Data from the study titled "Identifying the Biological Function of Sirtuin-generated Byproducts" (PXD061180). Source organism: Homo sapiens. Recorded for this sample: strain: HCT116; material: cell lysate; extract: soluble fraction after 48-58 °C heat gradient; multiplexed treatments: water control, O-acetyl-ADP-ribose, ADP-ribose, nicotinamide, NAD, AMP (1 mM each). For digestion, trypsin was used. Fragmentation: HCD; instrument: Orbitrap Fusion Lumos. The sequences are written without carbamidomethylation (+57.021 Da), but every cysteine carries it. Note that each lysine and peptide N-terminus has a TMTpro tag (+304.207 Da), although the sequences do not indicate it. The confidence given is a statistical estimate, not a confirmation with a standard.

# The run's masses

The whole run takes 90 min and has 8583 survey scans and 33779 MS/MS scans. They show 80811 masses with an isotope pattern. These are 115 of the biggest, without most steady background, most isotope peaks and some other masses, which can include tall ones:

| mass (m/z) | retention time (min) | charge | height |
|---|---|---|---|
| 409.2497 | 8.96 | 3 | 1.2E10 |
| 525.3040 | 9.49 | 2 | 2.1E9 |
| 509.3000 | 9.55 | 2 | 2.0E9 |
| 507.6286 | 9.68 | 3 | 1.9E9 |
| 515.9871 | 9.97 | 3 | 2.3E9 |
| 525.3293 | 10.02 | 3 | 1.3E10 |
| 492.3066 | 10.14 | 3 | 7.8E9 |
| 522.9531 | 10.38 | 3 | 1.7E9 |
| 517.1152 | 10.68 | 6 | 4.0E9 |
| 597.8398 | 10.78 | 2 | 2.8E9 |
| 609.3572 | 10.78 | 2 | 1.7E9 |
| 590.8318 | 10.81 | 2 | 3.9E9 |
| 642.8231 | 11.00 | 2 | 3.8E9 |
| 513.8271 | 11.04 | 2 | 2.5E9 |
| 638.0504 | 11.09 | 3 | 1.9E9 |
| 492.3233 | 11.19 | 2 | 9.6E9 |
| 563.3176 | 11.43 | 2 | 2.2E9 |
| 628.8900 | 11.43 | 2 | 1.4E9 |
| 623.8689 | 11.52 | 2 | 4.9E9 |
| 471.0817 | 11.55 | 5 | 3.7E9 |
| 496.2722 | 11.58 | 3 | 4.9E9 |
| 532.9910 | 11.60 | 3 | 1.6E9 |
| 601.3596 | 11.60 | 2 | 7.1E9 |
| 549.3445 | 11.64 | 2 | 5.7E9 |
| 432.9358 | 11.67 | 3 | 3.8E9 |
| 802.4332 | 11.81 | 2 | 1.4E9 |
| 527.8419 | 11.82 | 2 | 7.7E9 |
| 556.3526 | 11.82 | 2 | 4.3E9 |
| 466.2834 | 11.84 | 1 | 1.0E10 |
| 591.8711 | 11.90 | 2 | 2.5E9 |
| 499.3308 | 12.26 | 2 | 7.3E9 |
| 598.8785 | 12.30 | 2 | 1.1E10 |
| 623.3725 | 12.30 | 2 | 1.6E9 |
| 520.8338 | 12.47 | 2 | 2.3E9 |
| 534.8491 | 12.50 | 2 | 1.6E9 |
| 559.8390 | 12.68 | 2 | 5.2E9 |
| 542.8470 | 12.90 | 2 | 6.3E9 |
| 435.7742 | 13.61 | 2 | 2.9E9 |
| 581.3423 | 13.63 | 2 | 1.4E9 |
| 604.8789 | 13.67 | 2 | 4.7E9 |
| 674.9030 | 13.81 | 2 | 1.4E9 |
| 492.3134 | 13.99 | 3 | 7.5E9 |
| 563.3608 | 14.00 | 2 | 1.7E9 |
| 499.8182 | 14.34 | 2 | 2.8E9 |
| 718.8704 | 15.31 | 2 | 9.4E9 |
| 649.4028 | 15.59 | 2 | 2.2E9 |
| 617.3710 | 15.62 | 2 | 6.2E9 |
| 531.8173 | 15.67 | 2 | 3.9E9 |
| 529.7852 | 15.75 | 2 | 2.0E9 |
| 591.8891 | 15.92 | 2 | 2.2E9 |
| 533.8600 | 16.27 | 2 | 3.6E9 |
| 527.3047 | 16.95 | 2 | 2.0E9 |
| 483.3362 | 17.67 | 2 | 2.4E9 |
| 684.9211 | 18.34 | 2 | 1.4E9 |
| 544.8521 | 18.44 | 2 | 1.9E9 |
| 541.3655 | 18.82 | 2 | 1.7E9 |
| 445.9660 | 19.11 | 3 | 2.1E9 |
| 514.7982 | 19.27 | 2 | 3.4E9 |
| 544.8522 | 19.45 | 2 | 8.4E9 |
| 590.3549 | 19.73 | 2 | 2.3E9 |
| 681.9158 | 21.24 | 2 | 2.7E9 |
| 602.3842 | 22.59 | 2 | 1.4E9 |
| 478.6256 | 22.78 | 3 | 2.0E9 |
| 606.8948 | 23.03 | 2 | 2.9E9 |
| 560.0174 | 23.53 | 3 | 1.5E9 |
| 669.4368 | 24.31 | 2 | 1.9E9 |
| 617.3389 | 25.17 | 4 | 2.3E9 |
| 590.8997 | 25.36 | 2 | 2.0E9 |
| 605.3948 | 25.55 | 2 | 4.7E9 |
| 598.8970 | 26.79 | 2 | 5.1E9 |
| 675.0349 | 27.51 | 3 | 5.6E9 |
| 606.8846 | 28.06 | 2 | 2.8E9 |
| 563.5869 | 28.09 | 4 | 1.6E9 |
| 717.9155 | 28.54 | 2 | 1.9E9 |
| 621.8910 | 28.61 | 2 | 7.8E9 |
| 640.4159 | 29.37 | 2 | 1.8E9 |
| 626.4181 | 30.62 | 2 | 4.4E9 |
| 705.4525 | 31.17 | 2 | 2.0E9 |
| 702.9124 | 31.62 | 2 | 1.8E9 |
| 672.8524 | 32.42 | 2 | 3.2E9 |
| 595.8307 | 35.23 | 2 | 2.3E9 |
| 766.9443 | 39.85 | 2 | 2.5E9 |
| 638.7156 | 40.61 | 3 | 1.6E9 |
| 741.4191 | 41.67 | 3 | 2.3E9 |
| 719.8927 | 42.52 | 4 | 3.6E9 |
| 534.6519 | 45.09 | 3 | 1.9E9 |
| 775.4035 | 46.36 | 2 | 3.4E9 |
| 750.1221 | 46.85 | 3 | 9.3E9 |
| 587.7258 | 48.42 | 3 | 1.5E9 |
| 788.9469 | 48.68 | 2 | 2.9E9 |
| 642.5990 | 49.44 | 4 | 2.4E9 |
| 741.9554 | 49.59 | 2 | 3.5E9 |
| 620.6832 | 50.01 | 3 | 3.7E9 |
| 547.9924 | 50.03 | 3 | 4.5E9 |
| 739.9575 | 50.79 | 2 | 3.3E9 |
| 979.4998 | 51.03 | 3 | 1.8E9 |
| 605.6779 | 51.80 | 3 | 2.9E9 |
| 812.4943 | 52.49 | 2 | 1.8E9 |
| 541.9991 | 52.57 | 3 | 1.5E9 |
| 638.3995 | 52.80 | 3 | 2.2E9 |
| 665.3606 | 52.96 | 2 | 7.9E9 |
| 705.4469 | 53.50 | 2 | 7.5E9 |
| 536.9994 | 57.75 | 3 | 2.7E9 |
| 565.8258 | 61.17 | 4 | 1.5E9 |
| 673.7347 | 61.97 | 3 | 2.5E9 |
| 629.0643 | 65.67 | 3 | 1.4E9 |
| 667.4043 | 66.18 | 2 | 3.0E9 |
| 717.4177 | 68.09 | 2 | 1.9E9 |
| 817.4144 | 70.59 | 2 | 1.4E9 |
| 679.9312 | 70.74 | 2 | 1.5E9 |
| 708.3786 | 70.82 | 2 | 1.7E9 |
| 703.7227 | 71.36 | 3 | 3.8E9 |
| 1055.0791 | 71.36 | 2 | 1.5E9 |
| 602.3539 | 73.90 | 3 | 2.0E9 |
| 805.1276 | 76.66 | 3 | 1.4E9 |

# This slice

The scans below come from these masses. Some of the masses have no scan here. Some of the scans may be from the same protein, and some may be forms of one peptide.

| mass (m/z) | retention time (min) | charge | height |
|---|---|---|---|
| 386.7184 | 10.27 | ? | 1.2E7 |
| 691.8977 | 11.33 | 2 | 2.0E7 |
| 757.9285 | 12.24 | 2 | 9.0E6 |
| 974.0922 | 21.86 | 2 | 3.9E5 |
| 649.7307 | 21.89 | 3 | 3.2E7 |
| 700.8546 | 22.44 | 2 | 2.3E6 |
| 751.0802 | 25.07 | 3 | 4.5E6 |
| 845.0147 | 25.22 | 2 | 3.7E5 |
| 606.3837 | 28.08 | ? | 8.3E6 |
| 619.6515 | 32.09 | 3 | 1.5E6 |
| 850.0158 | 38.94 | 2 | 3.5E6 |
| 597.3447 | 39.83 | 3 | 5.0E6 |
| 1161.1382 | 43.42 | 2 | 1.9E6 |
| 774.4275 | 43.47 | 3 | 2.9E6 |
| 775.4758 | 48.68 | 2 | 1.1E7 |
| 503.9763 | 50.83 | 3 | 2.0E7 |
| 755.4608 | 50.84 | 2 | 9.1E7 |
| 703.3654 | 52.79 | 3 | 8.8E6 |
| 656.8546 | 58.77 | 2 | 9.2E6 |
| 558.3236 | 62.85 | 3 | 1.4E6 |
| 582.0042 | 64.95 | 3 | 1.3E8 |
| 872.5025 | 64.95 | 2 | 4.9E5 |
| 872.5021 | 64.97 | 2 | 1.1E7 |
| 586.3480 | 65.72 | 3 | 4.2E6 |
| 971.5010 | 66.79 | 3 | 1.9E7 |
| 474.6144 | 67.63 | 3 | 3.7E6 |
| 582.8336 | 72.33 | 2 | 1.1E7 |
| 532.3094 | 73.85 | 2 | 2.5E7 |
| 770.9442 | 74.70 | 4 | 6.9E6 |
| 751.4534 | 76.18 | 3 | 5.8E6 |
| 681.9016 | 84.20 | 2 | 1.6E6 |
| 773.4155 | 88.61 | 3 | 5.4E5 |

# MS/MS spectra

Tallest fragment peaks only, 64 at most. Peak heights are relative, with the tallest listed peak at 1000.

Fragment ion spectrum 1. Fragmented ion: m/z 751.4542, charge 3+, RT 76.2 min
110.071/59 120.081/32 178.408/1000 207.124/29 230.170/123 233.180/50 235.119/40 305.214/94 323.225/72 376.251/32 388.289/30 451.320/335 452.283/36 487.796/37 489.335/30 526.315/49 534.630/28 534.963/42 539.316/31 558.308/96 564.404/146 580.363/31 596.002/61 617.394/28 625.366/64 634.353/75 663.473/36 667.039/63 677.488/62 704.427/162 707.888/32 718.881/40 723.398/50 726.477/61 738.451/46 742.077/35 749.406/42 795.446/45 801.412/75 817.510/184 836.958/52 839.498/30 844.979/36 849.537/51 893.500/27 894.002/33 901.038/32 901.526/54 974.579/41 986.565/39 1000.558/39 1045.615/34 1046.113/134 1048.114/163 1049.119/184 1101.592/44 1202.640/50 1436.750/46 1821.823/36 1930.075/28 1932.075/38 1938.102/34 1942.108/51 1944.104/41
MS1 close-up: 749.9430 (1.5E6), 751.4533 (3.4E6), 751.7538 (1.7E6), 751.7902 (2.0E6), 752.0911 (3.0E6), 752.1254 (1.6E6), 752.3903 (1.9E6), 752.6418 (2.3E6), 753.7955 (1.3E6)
Peak assignments:
- immonium F, 120.081
- intact tag, 305.214
- y1, 451.320
- b1, 452.283
- b2, 539.316
- y2, 564.404
- y3, 663.473
- y8++, 726.477
- b9++, 795.446
- b4, 801.412
- b10++, 844.979
- y5, 849.537
- y11++, 901.038
- b11++, 901.526
Top candidate: FSFDLGKGEVIK (almost certain, 99%)
From: Peptidyl-prolyl cis-trans isomerase FKBP4 (FKBP4, Q02790)

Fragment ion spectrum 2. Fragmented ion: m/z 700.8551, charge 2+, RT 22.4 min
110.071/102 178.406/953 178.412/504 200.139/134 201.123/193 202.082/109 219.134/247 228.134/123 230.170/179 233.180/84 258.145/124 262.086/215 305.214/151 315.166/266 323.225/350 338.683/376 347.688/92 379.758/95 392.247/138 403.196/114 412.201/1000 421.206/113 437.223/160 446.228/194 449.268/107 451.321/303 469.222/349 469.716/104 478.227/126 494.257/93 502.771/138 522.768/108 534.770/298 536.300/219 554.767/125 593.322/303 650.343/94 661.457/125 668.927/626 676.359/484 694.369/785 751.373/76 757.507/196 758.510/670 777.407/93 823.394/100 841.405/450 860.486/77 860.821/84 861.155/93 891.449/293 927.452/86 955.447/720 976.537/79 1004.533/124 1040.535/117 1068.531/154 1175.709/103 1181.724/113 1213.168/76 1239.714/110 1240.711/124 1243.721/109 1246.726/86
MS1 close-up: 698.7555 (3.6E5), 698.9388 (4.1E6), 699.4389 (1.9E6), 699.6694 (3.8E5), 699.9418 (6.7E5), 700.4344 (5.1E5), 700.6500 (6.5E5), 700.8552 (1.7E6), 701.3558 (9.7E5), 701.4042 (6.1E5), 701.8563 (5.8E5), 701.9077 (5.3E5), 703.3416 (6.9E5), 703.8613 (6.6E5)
Peak assignments:
- y2-H2O, 201.123
- internal-GSG, 202.082
- y2, 219.134
- internal-LGG, 228.134
- y3-H2O, 258.145
- intact tag, 305.214
- y4-H2O, 315.166
- b1, 392.247
- b2, 449.268
- b3, 536.300
- b4, 593.322
- b5-H2O, 676.359
- b5, 694.369
- b6-CH4SO, 777.407
- b6-H2O, 823.394
- b6, 841.405
- b7-CH4SO, 891.449
- a7, 927.452
- b7, 955.447
- b8-CH4SO, 1004.533
- a8, 1040.535
- b8, 1068.531
Top candidate: SGSGTM(ox)NLGGSL (almost certain, 99%)
From: F-actin-capping protein subunit beta (CAPZB, P47756)

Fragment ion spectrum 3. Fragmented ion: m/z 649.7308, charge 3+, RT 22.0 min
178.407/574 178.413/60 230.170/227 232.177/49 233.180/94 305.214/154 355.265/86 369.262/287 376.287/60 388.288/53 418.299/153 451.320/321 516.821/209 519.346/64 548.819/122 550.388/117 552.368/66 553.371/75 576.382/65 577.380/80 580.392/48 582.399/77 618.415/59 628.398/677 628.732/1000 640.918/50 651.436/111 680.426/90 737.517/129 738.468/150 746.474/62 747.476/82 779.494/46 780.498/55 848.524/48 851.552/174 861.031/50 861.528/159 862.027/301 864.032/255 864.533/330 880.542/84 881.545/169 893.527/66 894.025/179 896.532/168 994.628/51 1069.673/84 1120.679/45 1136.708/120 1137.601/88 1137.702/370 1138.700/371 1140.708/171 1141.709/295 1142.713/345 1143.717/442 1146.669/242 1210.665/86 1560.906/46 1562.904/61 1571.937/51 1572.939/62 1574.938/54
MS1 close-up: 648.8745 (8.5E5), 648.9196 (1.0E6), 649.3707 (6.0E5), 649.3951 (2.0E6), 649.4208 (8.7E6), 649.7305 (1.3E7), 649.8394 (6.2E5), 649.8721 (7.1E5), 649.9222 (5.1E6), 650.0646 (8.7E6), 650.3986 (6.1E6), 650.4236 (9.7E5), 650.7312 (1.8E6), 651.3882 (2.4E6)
Peak assignments:
- intact tag, 305.214
- b1++, 369.262
- y1, 451.320
- b4++, 548.819
- y2, 550.388
- prec-CH4SO+++, 628.398
- prec-CH4SO+++ 13C, 628.732
- y3, 651.436
- b1, 737.517
- y4, 738.468
- y5, 851.552
- y8-CH4SO, 1146.669
- y8, 1210.665
Top candidate: KPM(ox)DLSTVK (highly likely, 90%)
From: E3 ubiquitin-protein ligase TRIM33 (TRIM33, Q9UPN9)

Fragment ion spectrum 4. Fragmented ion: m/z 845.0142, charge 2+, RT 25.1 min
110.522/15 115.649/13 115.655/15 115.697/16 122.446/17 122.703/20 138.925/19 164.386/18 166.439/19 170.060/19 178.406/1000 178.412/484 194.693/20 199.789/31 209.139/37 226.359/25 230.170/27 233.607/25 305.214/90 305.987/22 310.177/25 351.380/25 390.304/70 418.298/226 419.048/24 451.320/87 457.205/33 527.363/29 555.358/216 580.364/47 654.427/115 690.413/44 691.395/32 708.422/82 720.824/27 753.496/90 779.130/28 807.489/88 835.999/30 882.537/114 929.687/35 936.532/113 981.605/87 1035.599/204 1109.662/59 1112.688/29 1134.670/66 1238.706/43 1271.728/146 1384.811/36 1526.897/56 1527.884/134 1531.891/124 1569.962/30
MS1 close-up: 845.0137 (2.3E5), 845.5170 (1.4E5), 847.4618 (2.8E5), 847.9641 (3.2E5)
Peak assignments:
- intact tag, 305.214
- a1, 390.304
- b1, 418.298
- y1, 451.320
- a2, 527.363
- b2, 555.358
- y2, 580.364
- b3, 654.427
- y3-H2O, 690.413
- y3-NH3, 691.395
- y3, 708.422
- b4, 753.496
- y4, 807.489
- b5, 882.537
- y5, 936.532
- b6, 981.605
- y6, 1035.599
- b7, 1109.662
- y7, 1134.670
- b8, 1238.706
- y8, 1271.728
Top candidate: IHVVEVQEK (almost certain, 99%)
From: F-actin-capping protein subunit beta (CAPZB, P47756)

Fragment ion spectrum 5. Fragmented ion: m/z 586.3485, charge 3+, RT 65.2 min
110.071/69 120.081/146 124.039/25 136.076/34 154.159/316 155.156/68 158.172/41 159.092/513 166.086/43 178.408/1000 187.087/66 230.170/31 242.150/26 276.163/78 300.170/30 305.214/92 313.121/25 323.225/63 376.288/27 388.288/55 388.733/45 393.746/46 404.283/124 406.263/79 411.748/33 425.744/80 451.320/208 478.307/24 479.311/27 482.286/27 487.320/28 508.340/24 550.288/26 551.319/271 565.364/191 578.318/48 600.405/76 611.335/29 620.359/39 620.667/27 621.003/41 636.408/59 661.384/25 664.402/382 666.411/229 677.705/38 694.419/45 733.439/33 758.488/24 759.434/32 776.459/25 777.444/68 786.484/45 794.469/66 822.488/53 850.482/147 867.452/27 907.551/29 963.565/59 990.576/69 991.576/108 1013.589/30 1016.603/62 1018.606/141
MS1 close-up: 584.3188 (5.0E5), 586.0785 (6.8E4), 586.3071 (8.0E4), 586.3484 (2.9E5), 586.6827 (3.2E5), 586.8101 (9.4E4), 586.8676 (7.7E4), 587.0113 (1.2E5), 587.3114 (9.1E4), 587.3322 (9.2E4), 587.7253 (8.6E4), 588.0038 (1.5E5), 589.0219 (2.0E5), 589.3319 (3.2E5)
Peak assignments:
- immonium W, 159.092
- internal-LQ, 242.150
- internal-LW, 300.170
- intact tag, 305.214
- a1, 376.288
- y4-H2O++, 388.733
- b1, 404.283
- y1, 451.320
- b2-CH4SO, 487.320
- b2, 551.319
- y2, 565.364
- b3-CH4SO, 600.405
- a3, 636.408
- b3, 664.402
- y3, 666.411
- y4-H2O, 776.459
- y4-NH3, 777.444
- b4-CH4SO, 786.484
- y4, 794.469
- a4, 822.488
- b4, 850.482
- y5, 907.551
- b5, 963.565
Top candidate: VM(ox)LWLQTNK (almost certain, 99%)
From: F-actin-capping protein subunit beta (CAPZB, P47756)

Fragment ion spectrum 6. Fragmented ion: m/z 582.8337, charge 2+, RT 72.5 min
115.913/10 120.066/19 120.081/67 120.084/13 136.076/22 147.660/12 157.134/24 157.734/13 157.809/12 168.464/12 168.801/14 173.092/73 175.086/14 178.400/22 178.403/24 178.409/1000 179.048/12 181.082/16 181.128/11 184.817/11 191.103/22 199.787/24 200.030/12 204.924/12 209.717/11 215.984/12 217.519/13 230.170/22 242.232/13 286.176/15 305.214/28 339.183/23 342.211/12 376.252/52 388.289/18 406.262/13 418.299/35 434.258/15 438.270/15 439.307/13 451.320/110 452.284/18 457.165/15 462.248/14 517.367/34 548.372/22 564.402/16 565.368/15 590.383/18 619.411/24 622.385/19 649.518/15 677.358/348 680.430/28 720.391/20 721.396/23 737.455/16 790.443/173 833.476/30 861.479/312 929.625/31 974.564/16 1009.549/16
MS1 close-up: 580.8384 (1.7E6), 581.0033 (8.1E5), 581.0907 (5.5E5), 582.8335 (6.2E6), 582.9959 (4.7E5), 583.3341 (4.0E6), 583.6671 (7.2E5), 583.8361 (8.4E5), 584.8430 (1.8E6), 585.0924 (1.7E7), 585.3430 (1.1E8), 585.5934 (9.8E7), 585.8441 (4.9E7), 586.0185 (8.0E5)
Peak assignments:
- y1, 120.066
- y2-H2O, 173.092
- y2, 191.103
- y3-H2O, 286.176
- intact tag, 305.214
- b1, 376.252
- b3, 677.358
- b4, 790.443
- b5, 861.479
- b6, 974.564
Top candidate: AWDIAIAT (almost certain, 99%)
From: Peptidyl-prolyl cis-trans isomerase FKBP4 (FKBP4, Q02790)

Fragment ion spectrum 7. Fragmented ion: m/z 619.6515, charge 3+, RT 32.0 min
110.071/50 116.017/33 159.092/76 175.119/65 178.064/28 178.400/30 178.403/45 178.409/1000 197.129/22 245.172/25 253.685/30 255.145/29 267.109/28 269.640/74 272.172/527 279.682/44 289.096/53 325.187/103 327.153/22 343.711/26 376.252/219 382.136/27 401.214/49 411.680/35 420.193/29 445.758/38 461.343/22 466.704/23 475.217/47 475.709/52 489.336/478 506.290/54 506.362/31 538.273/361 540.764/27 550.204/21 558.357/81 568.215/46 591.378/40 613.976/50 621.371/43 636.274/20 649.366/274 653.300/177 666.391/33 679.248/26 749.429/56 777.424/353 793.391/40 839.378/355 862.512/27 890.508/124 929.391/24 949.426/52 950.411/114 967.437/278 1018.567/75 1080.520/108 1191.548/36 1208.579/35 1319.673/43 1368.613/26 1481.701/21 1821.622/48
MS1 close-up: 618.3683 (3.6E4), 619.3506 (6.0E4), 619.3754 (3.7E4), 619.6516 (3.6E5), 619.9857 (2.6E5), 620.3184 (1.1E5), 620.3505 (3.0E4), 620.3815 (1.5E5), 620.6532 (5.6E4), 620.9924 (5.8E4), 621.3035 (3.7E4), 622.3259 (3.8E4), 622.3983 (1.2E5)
Peak assignments:
- immonium H, 110.071
- immonium W, 159.092
- y1, 175.119
- y2-NH3, 255.145
- internal-HE, 267.109
- y4++, 269.640
- y2, 272.172
- internal-CQ, 289.096
- y5++, 327.153
- b1, 376.252
- internal-DHE, 382.136
- y3, 401.214
- y6-NH3++, 411.680
- y6++, 420.193
- a2, 461.343
- y7-H2O++, 475.217
- y7-NH3++, 475.709
- b2, 489.336
- y4, 538.273
- y8++, 540.764
- internal-WDHE, 568.215
- prec-NH3+++, 613.976
- a3, 621.371
- y5-NH3, 636.274
- b3, 649.366
- y5, 653.300
- a4, 749.429
- b4, 777.424
- b10++, 793.391
- y6, 839.378
- a5, 862.512
- b5, 890.508
- y7-H2O, 949.426
- y7-NH3, 950.411
- y7, 967.437
- b6, 1018.567
- y8, 1080.520
- y9-NH3, 1191.548
- y9, 1208.579
- b8, 1319.673
- y10, 1368.613
- y11, 1481.701
Top candidate: ALCQLQWDHEPR (almost certain, 99%)
From: ATP-dependent DNA helicase Q4 (RECQL4, O94761)

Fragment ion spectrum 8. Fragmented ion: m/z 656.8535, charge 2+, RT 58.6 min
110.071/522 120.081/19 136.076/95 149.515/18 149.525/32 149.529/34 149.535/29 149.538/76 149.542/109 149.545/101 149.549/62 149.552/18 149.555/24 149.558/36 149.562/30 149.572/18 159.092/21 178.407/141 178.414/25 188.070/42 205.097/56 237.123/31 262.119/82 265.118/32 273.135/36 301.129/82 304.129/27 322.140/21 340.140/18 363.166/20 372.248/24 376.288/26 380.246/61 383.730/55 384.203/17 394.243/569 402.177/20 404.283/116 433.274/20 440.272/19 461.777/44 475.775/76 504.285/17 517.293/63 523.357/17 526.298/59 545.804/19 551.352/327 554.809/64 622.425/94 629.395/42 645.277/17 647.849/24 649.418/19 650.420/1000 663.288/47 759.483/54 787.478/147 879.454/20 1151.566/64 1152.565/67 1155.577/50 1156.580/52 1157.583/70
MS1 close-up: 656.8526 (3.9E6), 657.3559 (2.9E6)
Peak assignments:
- immonium H, 110.071
- immonium F, 120.081
- immonium Y, 136.076
- immonium W, 159.092
- y1, 205.097
- internal-YT-CO, 237.123
- y2, 262.119
- internal-YT, 265.118
- internal-HY-CO, 273.135
- internal-HY, 301.129
- internal-YTG-H2O, 304.129
- internal-YTG, 322.140
- y3, 363.166
- a1, 376.288
- internal-FVH, 384.203
- b4++, 394.243
- internal-HYT, 402.177
- b1, 404.283
- b5++, 475.775
- b6-H2O++, 517.293
- a2, 523.357
- b6++, 526.298
- b7-H2O++, 545.804
- b2, 551.352
- b7++, 554.809
- a3, 622.425
- y5-H2O, 645.277
- prec-H2O++, 647.849
- b3, 650.420
- y5, 663.288
- a4, 759.483
- b4, 787.478
Top candidate: VFVHYTGW (almost certain, 99%)
From: Peptidyl-prolyl cis-trans isomerase FKBP4 (FKBP4, Q02790)

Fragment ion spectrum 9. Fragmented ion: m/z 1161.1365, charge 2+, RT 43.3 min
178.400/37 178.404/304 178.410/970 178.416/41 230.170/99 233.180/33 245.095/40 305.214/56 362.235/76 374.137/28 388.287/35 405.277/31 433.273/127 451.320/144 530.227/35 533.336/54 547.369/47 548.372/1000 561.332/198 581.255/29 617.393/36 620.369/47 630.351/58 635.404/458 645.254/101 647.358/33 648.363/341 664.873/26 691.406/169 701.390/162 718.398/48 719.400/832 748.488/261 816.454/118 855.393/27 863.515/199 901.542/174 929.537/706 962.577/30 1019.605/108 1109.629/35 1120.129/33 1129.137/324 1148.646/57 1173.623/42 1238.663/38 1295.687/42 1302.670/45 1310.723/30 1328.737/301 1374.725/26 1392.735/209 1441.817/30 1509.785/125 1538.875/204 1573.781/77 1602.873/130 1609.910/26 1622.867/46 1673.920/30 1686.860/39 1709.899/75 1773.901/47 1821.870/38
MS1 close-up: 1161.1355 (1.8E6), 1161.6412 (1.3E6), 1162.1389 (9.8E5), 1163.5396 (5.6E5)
Peak assignments:
- internal-PM(ox), 245.095
- intact tag, 305.214
- b1, 362.235
- internal-PM(ox)E, 374.137
- a2, 405.277
- b2, 433.273
- y1, 451.320
- internal-PM(ox)EGV, 530.227
- a3, 533.336
- y2, 548.372
- b3, 561.332
- y3-H2O, 617.393
- a4, 620.369
- b4-H2O, 630.351
- y3, 635.404
- internal-PM(ox)EGVD, 645.254
- b4, 648.363
- a5, 691.406
- b5-H2O, 701.390
- b5, 719.400
- y4, 748.488
- b6, 816.454
- y5, 863.515
- a7, 901.542
- b7, 929.537
- y6, 962.577
- y7, 1019.605
- b9-CH4SO, 1109.629
- prec-CH4SO++, 1129.137
- y8, 1148.646
- b9, 1173.623
- b10-CH4SO, 1238.663
- y9, 1295.687
- b10, 1302.670
- y10-CH4SO, 1328.737
- y10-H2O, 1374.725
- y10, 1392.735
- y11-CH4SO, 1441.817
- b13-CH4SO, 1509.785
- y12-CH4SO, 1538.875
- b13, 1573.781
- y12, 1602.873
- y13-CH4SO, 1609.910
- b14-CH4SO, 1622.867
- y13, 1673.920
- b14, 1686.860
- b15-CH4SO, 1709.899
- b15, 1773.901
Top candidate: GAQSAPLPM(ox)EGVDISPK (almost certain, 99%)
From: Peptidyl-prolyl cis-trans isomerase FKBP4 (FKBP4, Q02790)

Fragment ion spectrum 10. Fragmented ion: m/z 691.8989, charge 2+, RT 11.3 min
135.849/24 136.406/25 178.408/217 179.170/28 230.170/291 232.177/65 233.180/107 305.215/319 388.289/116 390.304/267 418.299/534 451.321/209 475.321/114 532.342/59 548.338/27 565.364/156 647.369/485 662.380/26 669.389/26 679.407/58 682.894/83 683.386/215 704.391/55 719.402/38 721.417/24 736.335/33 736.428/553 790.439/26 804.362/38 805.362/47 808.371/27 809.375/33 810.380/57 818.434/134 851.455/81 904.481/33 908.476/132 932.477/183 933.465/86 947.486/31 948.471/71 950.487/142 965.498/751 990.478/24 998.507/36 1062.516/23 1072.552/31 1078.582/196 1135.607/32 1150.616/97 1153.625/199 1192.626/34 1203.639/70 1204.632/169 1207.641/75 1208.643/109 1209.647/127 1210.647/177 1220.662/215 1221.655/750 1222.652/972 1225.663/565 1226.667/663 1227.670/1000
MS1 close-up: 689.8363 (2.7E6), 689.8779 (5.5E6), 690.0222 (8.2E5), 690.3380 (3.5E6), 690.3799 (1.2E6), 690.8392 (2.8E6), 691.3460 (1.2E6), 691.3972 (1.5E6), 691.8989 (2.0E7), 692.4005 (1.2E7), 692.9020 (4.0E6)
Peak assignments:
- intact tag, 305.215
- a1, 390.304
- b1, 418.299
- y1, 451.321
- b2, 475.321
- b3, 532.342
- y2-NH3, 548.338
- y2, 565.364
- b4, 647.369
- y3-NH3, 662.380
- y3, 679.407
- prec-H2O++, 682.894
- prec-NH3++, 683.386
- b5, 704.391
- y4-NH3, 719.402
- y4, 736.428
- a6, 790.439
- b6, 818.434
- y5, 851.455
- a7, 904.481
- y6, 908.476
- b7, 932.477
- y7-H2O, 947.486
- y7-NH3, 948.471
- y7, 965.498
Top candidate: IGGDGNNK (almost certain, 99%)
From: E3 ubiquitin-protein ligase TRIM33 (TRIM33, Q9UPN9)

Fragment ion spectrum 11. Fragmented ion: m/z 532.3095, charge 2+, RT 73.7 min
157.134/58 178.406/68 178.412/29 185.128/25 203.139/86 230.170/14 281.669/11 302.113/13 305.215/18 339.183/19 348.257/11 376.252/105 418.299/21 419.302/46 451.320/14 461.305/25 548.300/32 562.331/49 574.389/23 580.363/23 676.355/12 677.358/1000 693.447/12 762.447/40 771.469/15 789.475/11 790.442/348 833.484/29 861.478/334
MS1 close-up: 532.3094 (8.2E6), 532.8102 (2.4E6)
Compared with scan 6, the neutral mass is about 101.05 Da lighter. Recurring here: scan 6's b1, b3, b4 and b5.
Peak assignments:
- y2-H2O, 185.128
- y2, 203.139
- internal-WD, 302.113
- intact tag, 305.215
- a1, 348.257
- b1, 376.252
- b2, 562.331
- b3, 677.358
- a4, 762.447
- b4, 790.442
- a5, 833.484
- b5, 861.478
Top candidate: AWDIAIA (almost certain, 98%)
From: Peptidyl-prolyl cis-trans isomerase FKBP4 (FKBP4, Q02790)

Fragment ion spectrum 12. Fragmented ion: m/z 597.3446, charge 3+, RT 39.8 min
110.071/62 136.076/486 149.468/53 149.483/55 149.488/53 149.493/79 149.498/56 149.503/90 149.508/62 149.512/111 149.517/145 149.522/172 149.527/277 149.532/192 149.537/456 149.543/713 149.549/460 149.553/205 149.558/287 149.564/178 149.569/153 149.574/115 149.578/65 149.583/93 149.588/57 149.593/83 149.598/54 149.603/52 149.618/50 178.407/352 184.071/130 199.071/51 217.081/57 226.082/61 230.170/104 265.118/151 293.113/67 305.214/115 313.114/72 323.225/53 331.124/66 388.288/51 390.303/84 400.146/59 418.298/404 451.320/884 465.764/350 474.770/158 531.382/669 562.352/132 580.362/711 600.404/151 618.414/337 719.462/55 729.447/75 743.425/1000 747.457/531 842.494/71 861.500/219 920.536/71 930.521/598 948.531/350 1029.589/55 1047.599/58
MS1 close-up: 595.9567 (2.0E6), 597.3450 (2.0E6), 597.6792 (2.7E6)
Peak assignments:
- immonium Y, 136.076
- internal-SE-H2O, 199.071
- internal-SE, 217.081
- internal-YE-CO, 265.118
- internal-YE, 293.113
- intact tag, 305.214
- internal-SEN-H2O, 313.114
- internal-SEN, 331.124
- a1, 390.303
- b1, 418.298
- y1, 451.320
- b2, 531.382
- y2-H2O, 562.352
- y2, 580.362
- b3-H2O, 600.404
- b3, 618.414
- a4, 719.462
- b4-H2O, 729.447
- y3, 743.425
- b4, 747.457
- y4, 842.494
- b5, 861.500
- a6, 920.536
- b6-H2O, 930.521
- b6, 948.531
- b7-H2O, 1029.589
- b7, 1047.599
Top candidate: LISENSVYEK (almost certain, 99%)
From: Chromatin assembly factor 1 subunit A (CHAF1A, Q13111)

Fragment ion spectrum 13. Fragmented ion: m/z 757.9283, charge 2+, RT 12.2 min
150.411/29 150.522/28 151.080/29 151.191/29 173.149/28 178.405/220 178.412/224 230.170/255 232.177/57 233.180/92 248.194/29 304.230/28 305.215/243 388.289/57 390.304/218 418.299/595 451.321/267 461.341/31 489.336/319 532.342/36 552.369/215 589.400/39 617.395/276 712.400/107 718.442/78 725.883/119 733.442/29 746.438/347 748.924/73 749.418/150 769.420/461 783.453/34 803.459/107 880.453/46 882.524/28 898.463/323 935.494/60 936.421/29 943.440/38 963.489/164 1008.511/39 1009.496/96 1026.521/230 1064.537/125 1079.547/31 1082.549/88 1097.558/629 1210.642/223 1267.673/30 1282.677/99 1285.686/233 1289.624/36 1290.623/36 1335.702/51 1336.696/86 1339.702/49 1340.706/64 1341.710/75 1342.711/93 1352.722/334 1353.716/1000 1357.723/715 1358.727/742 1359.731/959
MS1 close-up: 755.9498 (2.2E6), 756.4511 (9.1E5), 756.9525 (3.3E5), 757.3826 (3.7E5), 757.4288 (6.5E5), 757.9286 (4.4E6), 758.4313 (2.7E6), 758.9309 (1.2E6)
Peak assignments:
- intact tag, 305.215
- a1, 390.304
- b1, 418.299
- y1, 451.321
- a2, 461.341
- b2, 489.336
- y2, 552.369
- a3, 589.400
- b3, 617.395
- y3, 712.400
- a4, 718.442
- b4, 746.438
- prec-H2O++, 748.924
- prec-NH3++, 749.418
- y4, 769.420
- b5, 803.459
- y5-H2O, 880.453
- y5, 898.463
- a6, 935.494
- b6, 963.489
- y6-H2O, 1008.511
- y6-NH3, 1009.496
- y6, 1026.521
- b7, 1064.537
- y7-H2O, 1079.547
- y7, 1097.558
Top candidate: LAQEGCTK (almost certain, 99%)
From: Cysteine and histidine-rich domain-containing protein 1 (CHORDC1, Q9UHD1)

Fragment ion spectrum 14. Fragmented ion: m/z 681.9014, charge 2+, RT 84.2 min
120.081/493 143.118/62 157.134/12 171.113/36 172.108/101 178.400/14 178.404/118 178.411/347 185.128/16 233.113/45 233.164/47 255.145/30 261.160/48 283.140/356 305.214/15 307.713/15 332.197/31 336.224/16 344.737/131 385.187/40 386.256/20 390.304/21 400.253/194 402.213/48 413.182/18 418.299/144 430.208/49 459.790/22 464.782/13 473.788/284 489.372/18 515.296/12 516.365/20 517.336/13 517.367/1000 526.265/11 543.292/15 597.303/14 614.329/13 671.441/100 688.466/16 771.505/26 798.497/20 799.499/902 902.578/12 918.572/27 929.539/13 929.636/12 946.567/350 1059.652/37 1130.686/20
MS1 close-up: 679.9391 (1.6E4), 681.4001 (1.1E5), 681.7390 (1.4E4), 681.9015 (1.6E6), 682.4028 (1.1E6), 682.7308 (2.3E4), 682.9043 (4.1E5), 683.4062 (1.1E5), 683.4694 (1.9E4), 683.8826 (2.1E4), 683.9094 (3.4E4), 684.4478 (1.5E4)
Peak assignments:
- immonium F, 120.081
- internal-AV-CO, 143.118
- internal-LA-CO, 157.134
- internal-AV, 171.113
- internal-LA, 185.128
- y2, 233.113
- internal-FL-CO, 233.164
- internal-FL, 261.160
- internal-PGQ, 283.140
- intact tag, 305.214
- internal-FLA, 332.197
- a1, 390.304
- b1, 418.299
- internal-PGQF, 430.208
- a2, 489.372
- b2, 517.367
- internal-PGQFL, 543.292
- internal-PGQFLA, 614.329
- b4, 671.441
- a5, 771.505
- b5, 799.499
- a6, 918.572
- b6-NH3, 929.539
- b6, 946.567
- b7, 1059.652
- b8, 1130.686
Top candidate: IVPGQFLAVD (almost certain, 99%)
From: Splicing factor 3B subunit 3 (SF3B3, Q15393)

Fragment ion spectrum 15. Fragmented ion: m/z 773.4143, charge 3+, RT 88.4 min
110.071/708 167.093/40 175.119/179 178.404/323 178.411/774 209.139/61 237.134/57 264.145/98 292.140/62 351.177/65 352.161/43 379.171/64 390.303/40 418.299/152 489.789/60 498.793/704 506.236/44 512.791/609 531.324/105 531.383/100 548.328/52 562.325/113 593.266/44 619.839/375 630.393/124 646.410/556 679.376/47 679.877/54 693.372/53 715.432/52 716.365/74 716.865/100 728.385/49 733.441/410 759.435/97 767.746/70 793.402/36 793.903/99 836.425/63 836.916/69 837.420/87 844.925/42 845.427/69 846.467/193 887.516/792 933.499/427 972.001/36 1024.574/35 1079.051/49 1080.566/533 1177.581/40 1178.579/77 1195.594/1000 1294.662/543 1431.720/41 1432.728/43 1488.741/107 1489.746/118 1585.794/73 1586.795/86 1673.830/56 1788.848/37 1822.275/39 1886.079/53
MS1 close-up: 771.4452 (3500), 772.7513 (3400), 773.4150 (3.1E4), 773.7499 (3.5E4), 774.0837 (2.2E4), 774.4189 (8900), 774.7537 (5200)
Peak assignments: no assignments
Top candidate: no reliable match

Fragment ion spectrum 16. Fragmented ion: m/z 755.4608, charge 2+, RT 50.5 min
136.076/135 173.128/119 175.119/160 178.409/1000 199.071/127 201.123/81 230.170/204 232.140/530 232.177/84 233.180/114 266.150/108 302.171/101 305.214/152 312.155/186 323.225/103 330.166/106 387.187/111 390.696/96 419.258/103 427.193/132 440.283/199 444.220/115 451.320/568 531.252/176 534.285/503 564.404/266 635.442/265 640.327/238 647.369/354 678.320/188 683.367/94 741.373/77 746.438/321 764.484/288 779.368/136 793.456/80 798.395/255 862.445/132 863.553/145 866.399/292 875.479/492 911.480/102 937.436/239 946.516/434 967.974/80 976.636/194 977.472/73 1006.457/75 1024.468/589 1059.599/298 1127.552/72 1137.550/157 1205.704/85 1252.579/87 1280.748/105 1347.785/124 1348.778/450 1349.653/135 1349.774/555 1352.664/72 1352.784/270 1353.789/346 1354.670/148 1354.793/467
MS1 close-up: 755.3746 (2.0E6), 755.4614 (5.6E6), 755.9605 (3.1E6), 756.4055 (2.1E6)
Peak assignments:
- intact tag, 305.214
- b1, 419.258
- y1, 451.320
- b2, 534.285
- y2, 564.404
- y3, 635.442
- b3, 647.369
- b4, 746.438
- y4, 764.484
- y5, 863.553
- b5, 875.479
- b6, 946.516
- y6, 976.636
- b7, 1059.599
Top candidate: NDLVEALK (almost certain, 99%)
From: F-actin-capping protein subunit beta (CAPZB, P47756)

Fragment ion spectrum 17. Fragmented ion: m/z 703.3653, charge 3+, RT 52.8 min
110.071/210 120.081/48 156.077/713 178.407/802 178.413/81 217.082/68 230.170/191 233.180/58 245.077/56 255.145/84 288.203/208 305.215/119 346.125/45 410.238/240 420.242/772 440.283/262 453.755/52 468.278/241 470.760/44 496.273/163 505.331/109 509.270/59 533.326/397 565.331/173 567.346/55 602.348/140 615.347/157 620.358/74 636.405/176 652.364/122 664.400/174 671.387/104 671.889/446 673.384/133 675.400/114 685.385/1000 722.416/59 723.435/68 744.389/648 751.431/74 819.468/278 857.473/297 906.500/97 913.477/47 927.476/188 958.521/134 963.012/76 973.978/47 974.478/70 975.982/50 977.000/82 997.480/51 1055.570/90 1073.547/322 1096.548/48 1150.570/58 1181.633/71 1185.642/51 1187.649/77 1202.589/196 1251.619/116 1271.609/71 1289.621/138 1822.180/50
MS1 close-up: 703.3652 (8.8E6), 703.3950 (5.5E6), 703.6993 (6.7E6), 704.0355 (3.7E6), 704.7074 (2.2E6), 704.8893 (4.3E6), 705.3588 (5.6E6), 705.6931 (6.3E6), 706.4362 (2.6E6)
Peak assignments:
- y2, 288.203
- intact tag, 305.215
- a1, 440.283
- b1, 468.278
- y9-H2O++, 470.760
- b5, 906.500
- y9, 958.521
- y10, 1073.547
- b7, 1150.570
- y11, 1202.589
Top candidate: YDP(ox)PLEDGAMPSARLR (less likely, 20%); YDPP(ox)LEDGAMPSARLR (less likely, 20%)
The peaks do not settle the modification site.
From: F-actin-capping protein subunit beta (CAPZB, P47756), if the peptide is right

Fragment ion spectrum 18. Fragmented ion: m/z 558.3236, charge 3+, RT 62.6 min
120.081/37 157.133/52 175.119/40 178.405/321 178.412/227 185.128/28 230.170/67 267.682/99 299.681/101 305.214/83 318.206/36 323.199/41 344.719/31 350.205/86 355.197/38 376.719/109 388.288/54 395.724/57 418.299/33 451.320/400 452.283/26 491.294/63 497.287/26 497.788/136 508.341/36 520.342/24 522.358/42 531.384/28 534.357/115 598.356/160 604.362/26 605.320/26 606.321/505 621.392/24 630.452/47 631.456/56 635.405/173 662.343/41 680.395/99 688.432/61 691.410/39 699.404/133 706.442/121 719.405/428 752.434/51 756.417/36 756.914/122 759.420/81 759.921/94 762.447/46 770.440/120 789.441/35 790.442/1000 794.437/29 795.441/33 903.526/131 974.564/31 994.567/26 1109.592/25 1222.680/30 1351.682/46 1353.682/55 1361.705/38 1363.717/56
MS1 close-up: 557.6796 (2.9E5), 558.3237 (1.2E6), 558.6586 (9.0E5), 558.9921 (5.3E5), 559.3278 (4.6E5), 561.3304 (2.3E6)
Peak assignments:
- internal-IA-CO, 157.133
- internal-IA, 185.128
- y2-CH4SO++, 267.682
- y2++, 299.681
- intact tag, 305.214
- y3-CH4SO++, 318.206
- y3++, 350.205
- y4-H2O++, 376.719
- y1, 451.320
- b1, 491.294
- y2-CH4SO, 534.357
- y2, 598.356
- b2, 606.321
- y3-CH4SO, 635.405
- a3, 691.410
- y3, 699.404
- y4-CH4SO, 706.442
- b3, 719.405
- y4-H2O, 752.434
- a4, 762.447
- y4, 770.440
- b4, 790.442
- b5, 903.526
- b6, 974.564
Top candidate: WDIAIATM(ox)K (almost certain, 99%)
From: Peptidyl-prolyl cis-trans isomerase FKBP4 (FKBP4, Q02790)

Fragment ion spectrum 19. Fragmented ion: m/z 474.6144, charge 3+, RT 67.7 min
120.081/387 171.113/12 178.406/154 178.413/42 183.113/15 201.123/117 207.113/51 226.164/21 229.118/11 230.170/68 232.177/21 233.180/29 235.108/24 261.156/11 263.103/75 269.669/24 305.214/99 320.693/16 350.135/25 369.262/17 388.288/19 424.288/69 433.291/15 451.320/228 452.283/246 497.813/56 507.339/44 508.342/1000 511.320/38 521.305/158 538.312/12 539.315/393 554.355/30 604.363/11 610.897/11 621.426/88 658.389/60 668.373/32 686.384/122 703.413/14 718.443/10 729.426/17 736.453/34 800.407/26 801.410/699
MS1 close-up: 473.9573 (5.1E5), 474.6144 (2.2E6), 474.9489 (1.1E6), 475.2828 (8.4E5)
Relative to scan 1, the neutral mass is about 830.52 Da lighter. Shared peaks include scan 1's b1, b2, b4 and y1.
Peak assignments:
- immonium F, 120.081
- internal-LG, 171.113
- internal-DL-CO, 201.123
- internal-SF-CO, 207.113
- y1++, 226.164
- internal-DL, 229.118
- internal-SF, 235.108
- internal-FD, 263.103
- intact tag, 305.214
- internal-SFD, 350.135
- a1, 424.288
- y1, 451.320
- b1, 452.283
- y2, 508.342
- a2, 511.320
- b2-H2O, 521.305
- b2, 539.315
- y3, 621.426
- a3, 658.389
- b3-H2O, 668.373
- b3, 686.384
- y4-H2O, 718.443
- y4, 736.453
- b4, 801.410
Top candidate: FSFDLGK (almost certain, 98%)
From: Peptidyl-prolyl cis-trans isomerase FKBP4 (FKBP4, Q02790)

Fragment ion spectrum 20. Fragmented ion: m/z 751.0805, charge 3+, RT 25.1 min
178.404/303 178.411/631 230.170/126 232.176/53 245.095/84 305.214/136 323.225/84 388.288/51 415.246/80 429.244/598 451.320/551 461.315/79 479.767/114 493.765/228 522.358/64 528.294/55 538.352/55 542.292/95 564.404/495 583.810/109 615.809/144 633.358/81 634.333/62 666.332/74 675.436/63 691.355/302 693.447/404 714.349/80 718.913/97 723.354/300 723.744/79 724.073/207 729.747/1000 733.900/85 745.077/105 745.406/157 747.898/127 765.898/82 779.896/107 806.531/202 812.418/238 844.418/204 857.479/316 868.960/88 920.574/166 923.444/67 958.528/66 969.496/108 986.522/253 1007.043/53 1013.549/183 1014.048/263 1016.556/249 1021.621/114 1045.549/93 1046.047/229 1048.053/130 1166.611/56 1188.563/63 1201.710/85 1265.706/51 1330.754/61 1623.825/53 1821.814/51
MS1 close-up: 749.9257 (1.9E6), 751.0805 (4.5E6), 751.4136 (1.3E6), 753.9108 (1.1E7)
Peak assignments:
- internal-PM(ox), 245.095
- intact tag, 305.214
- b5++, 429.244
- y1, 451.320
- b1, 461.315
- b6++, 493.765
- b7++, 542.292
- y2, 564.404
- b8++, 615.809
- y8++, 633.358
- b9++, 666.332
- y3-H2O, 675.436
- y3, 693.447
- b10-H2O++, 714.349
- b10++, 723.354
- prec-CH4SO+++, 729.747
- prec-H2O+++, 745.077
- prec-NH3+++, 745.406
- b11++, 779.896
- y4, 806.531
- b12++, 844.418
- b5, 857.479
- y5, 920.574
- a6, 958.528
- b6-NH3, 969.496
- b6, 986.522
- y6, 1021.621
- b8-CH4SO, 1166.611
- y8-CH4SO, 1201.710
- y8, 1265.706
- y9-CH4SO, 1330.754
- b12-CH4SO, 1623.825
Top candidate: RPSPDEPM(ox)TNLELK (almost certain, 99%)
From: Cysteine and histidine-rich domain-containing protein 1 (CHORDC1, Q9UHD1)

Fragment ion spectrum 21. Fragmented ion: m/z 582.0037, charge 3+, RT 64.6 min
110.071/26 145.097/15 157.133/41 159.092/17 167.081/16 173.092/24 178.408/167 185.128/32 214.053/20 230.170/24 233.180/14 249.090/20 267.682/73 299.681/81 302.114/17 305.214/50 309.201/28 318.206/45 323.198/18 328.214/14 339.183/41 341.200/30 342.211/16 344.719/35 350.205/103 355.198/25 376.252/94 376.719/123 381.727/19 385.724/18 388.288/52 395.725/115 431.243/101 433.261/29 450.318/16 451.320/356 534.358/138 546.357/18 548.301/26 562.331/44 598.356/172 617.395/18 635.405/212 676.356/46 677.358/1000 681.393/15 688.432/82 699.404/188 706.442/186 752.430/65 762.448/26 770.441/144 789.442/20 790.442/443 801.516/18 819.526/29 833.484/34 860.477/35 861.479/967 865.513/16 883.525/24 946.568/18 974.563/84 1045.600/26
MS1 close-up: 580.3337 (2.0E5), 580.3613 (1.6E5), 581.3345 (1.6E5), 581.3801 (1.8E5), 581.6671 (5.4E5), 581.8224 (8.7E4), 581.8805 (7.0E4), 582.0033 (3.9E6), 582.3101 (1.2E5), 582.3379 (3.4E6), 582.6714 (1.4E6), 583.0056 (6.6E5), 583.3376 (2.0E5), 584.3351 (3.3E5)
Relative to scan 18, this peptide measures about 71.04 Da heavier. The peaks in common include that scan's y1, y2, y2++, y3, y3++ and y4. Shifted by that mass: scan 18's b1 to 562.331 (b2 here), b2 to 677.358 (b3 here), b3 to 790.442 (b4 here), b4 to 861.479 (b5 here), b5 to 974.563 (b6 here).
Peak assignments:
- internal-AT-CO, 145.097
- internal-IA-CO, 157.133
- immonium W, 159.092
- internal-AT, 173.092
- internal-IA, 185.128
- internal-TM(ox), 249.090
- y2-CH4SO++, 267.682
- y2++, 299.681
- internal-WD, 302.114
- intact tag, 305.214
- y3-CH4SO++, 318.206
- y3-H2O++, 341.200
- y3++, 350.205
- b1, 376.252
- y4-H2O++, 376.719
- y4++, 385.724
- y5-H2O++, 433.261
- y1, 451.320
- y2-CH4SO, 534.358
- b2, 562.331
- y2, 598.356
- y3-CH4SO, 635.405
- b3, 677.358
- y3-H2O, 681.393
- y3, 699.404
- y4-CH4SO, 706.442
- y4-H2O, 752.430
- a4, 762.448
- y4, 770.441
- b4, 790.442
- y5-CH4SO, 819.526
- a5, 833.484
- b5, 861.479
- y5-H2O, 865.513
- y5, 883.525
- a6, 946.568
- b6, 974.563
- b7, 1045.600
Top candidate: AWDIAIATM(ox)K (almost certain, 99%)
From: Peptidyl-prolyl cis-trans isomerase FKBP4 (FKBP4, Q02790)

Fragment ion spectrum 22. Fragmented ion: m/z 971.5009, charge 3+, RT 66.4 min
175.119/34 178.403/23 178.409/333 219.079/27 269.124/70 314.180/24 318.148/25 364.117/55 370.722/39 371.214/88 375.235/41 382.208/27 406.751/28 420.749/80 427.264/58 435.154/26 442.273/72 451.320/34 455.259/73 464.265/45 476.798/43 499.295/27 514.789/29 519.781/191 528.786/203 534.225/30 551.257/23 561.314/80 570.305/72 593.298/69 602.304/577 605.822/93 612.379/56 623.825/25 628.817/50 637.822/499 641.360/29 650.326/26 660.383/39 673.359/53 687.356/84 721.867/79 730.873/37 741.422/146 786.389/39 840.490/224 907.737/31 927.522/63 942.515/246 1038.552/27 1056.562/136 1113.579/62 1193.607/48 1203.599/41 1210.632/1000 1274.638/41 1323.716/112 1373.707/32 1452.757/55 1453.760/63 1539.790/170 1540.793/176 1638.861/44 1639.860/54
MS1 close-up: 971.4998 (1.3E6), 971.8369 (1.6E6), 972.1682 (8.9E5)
Peak assignments:
- y1, 175.119
- internal-M(ox)A, 219.079
- internal-PGN, 269.124
- internal-M(ox)AV, 318.148
- internal-SEM(ox), 364.117
- b4++, 371.214
- y3, 375.235
- internal-LPGN, 382.208
- b5++, 420.749
- internal-SEM(ox)A, 435.154
- b1, 442.273
- b6-H2O++, 455.259
- b6++, 464.265
- b2, 499.295
- b7-H2O++, 519.781
- b7++, 528.786
- internal-PGNPNA, 551.257
- y4, 561.314
- b8-H2O++, 593.298
- b8++, 602.304
- y11++, 605.822
- b3, 612.379
- b9-H2O++, 628.817
- b9++, 637.822
- y5, 660.383
- b10++, 687.356
- b11-H2O++, 721.867
- b11++, 730.873
- b4, 741.422
- b12-H2O++, 786.389
- b5, 840.490
- b6, 927.522
- y8, 942.515
- b7-H2O, 1038.552
- b7, 1056.562
- y10, 1113.579
- y11-NH3, 1193.607
- b8, 1203.599
- y11, 1210.632
- b9, 1274.638
- y12, 1323.716
- b10, 1373.707
- y13, 1452.757
- y13 13C, 1453.760
- y14, 1539.790
- y14 13C, 1540.793
- y15, 1638.861
- y15 13C, 1639.860
Top candidate: HGLEVSEM(ox)AVSELPGNPNAVWTVR (highly likely, 95%); HGLEVSEM(ox)AVSELPNGPNAVWTVR (less likely, 5%)
Two adjacent residues could be the other way round.
From: Splicing factor 3B subunit 3 (SF3B3, Q15393)

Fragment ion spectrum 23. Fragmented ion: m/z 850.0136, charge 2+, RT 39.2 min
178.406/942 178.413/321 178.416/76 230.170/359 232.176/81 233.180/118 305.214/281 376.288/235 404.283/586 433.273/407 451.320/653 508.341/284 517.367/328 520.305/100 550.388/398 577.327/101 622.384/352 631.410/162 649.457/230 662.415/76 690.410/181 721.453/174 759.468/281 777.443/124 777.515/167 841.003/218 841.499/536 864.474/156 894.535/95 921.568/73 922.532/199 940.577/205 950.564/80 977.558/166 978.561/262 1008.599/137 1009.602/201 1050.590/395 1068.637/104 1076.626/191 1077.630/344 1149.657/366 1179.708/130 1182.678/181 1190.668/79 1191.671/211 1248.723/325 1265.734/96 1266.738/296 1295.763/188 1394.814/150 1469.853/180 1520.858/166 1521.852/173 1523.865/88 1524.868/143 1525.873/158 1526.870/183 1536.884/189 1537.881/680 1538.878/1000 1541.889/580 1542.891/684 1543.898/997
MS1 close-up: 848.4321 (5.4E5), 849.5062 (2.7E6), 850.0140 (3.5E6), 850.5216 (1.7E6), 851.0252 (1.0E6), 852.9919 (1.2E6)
Peak assignments:
- intact tag, 305.214
- b1, 433.273
- y1, 451.320
- y2, 508.341
- b2, 520.305
- b3, 577.327
- y3, 622.384
- a4, 662.415
- b4, 690.410
- y4, 721.453
- b5, 777.443
- b6, 864.474
- y6, 921.568
- b7, 977.558
- b7 13C, 978.561
- y7, 1008.599
- y7 13C, 1009.602
- b8, 1076.626
- b8 13C, 1077.630
- b9, 1190.668
- b9 13C, 1191.671
- y10, 1265.734
- y10 13C, 1266.738
Top candidate: QSGLSSLVNGK as its M+1 isotope (highly likely, 90%)
From: E3 ubiquitin-protein ligase TRIM33 (TRIM33, Q9UPN9)

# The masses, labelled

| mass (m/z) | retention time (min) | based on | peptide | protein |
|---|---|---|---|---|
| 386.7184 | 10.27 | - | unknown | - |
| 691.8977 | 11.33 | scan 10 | IGGDGNNK | TRIM33 |
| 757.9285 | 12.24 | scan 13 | LAQEGCTK | CHORDC1 |
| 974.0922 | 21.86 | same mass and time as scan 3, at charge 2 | KPM(ox)DLSTVK | TRIM33 |
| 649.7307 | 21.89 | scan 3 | KPM(ox)DLSTVK | TRIM33 |
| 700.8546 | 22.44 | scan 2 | SGSGTM(ox)NLGGSL | CAPZB |
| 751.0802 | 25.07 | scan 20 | RPSPDEPM(ox)TNLELK | CHORDC1 |
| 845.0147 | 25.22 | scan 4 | IHVVEVQEK | CAPZB |
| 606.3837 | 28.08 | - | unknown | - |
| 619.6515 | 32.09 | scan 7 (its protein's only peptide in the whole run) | ALCQLQWDHEPR | RECQL4 (rests on one peptide) |
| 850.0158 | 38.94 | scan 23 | QSGLSSLVNGK as its M+1 isotope | TRIM33 |
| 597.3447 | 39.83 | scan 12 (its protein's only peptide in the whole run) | LISENSVYEK | CHAF1A (rests on one peptide) |
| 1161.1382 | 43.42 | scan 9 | GAQSAPLPM(ox)EGVDISPK | FKBP4 |
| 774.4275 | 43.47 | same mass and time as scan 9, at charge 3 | GAQSAPLPM(ox)EGVDISPK | FKBP4 |
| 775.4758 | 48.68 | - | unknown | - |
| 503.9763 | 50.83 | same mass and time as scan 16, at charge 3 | NDLVEALK | CAPZB |
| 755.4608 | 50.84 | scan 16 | NDLVEALK | CAPZB |
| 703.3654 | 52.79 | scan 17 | YDP(ox)PLEDGAMPSARLR (only a guess) | CAPZB, if the peptide is right |
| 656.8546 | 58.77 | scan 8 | VFVHYTGW | FKBP4 |
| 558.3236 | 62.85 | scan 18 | WDIAIATM(ox)K | FKBP4 |
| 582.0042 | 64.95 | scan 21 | AWDIAIATM(ox)K | FKBP4 |
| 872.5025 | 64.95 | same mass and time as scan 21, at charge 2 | AWDIAIATM(ox)K | FKBP4 |
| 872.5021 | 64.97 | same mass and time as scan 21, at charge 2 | AWDIAIATM(ox)K | FKBP4 |
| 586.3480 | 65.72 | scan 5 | VM(ox)LWLQTNK | CAPZB |
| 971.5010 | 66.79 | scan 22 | HGLEVSEM(ox)AVSELPGNPNAVWTVR | SF3B3 |
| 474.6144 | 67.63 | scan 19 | FSFDLGK | FKBP4 |
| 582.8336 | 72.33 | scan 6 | AWDIAIAT | FKBP4 |
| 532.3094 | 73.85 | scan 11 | AWDIAIA | FKBP4 |
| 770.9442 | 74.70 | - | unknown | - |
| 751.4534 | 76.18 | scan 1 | FSFDLGKGEVIK | FKBP4 |
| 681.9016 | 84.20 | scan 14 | IVPGQFLAVD | SF3B3 |
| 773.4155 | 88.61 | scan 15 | unknown | - |

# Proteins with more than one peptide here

- Scans 1, 6, 8, 9, 11, 18, 19 and 21: 8 peptides of Peptidyl-prolyl cis-trans isomerase FKBP4 (FKBP4, Q02790). These scans cover residues 12-28, 53-60 and 77-98 of its 459 residues.
- Scans 2, 4, 5 and 16: 4 peptides of F-actin-capping protein subunit beta (CAPZB, P47756). These scans cover residues 151-159, 173-193 and 260-267 of its 272 residues. Scan 17 may belong here too.
- Scans 3, 10 and 23: 3 peptides of E3 ubiquitin-protein ligase TRIM33 (TRIM33, Q9UPN9). These scans cover residues 851-861, 874-881 and 999-1007 of its 1127 residues.
- Scans 13 and 20: 2 peptides of Cysteine and histidine-rich domain-containing protein 1 (CHORDC1, Q9UHD1). These scans cover residues 108-121 and 206-213 of its 332 residues.
- Scans 14 and 22: 2 peptides of Splicing factor 3B subunit 3 (SF3B3, Q15393). These scans cover residues 115-124 and 440-463 of its 1217 residues.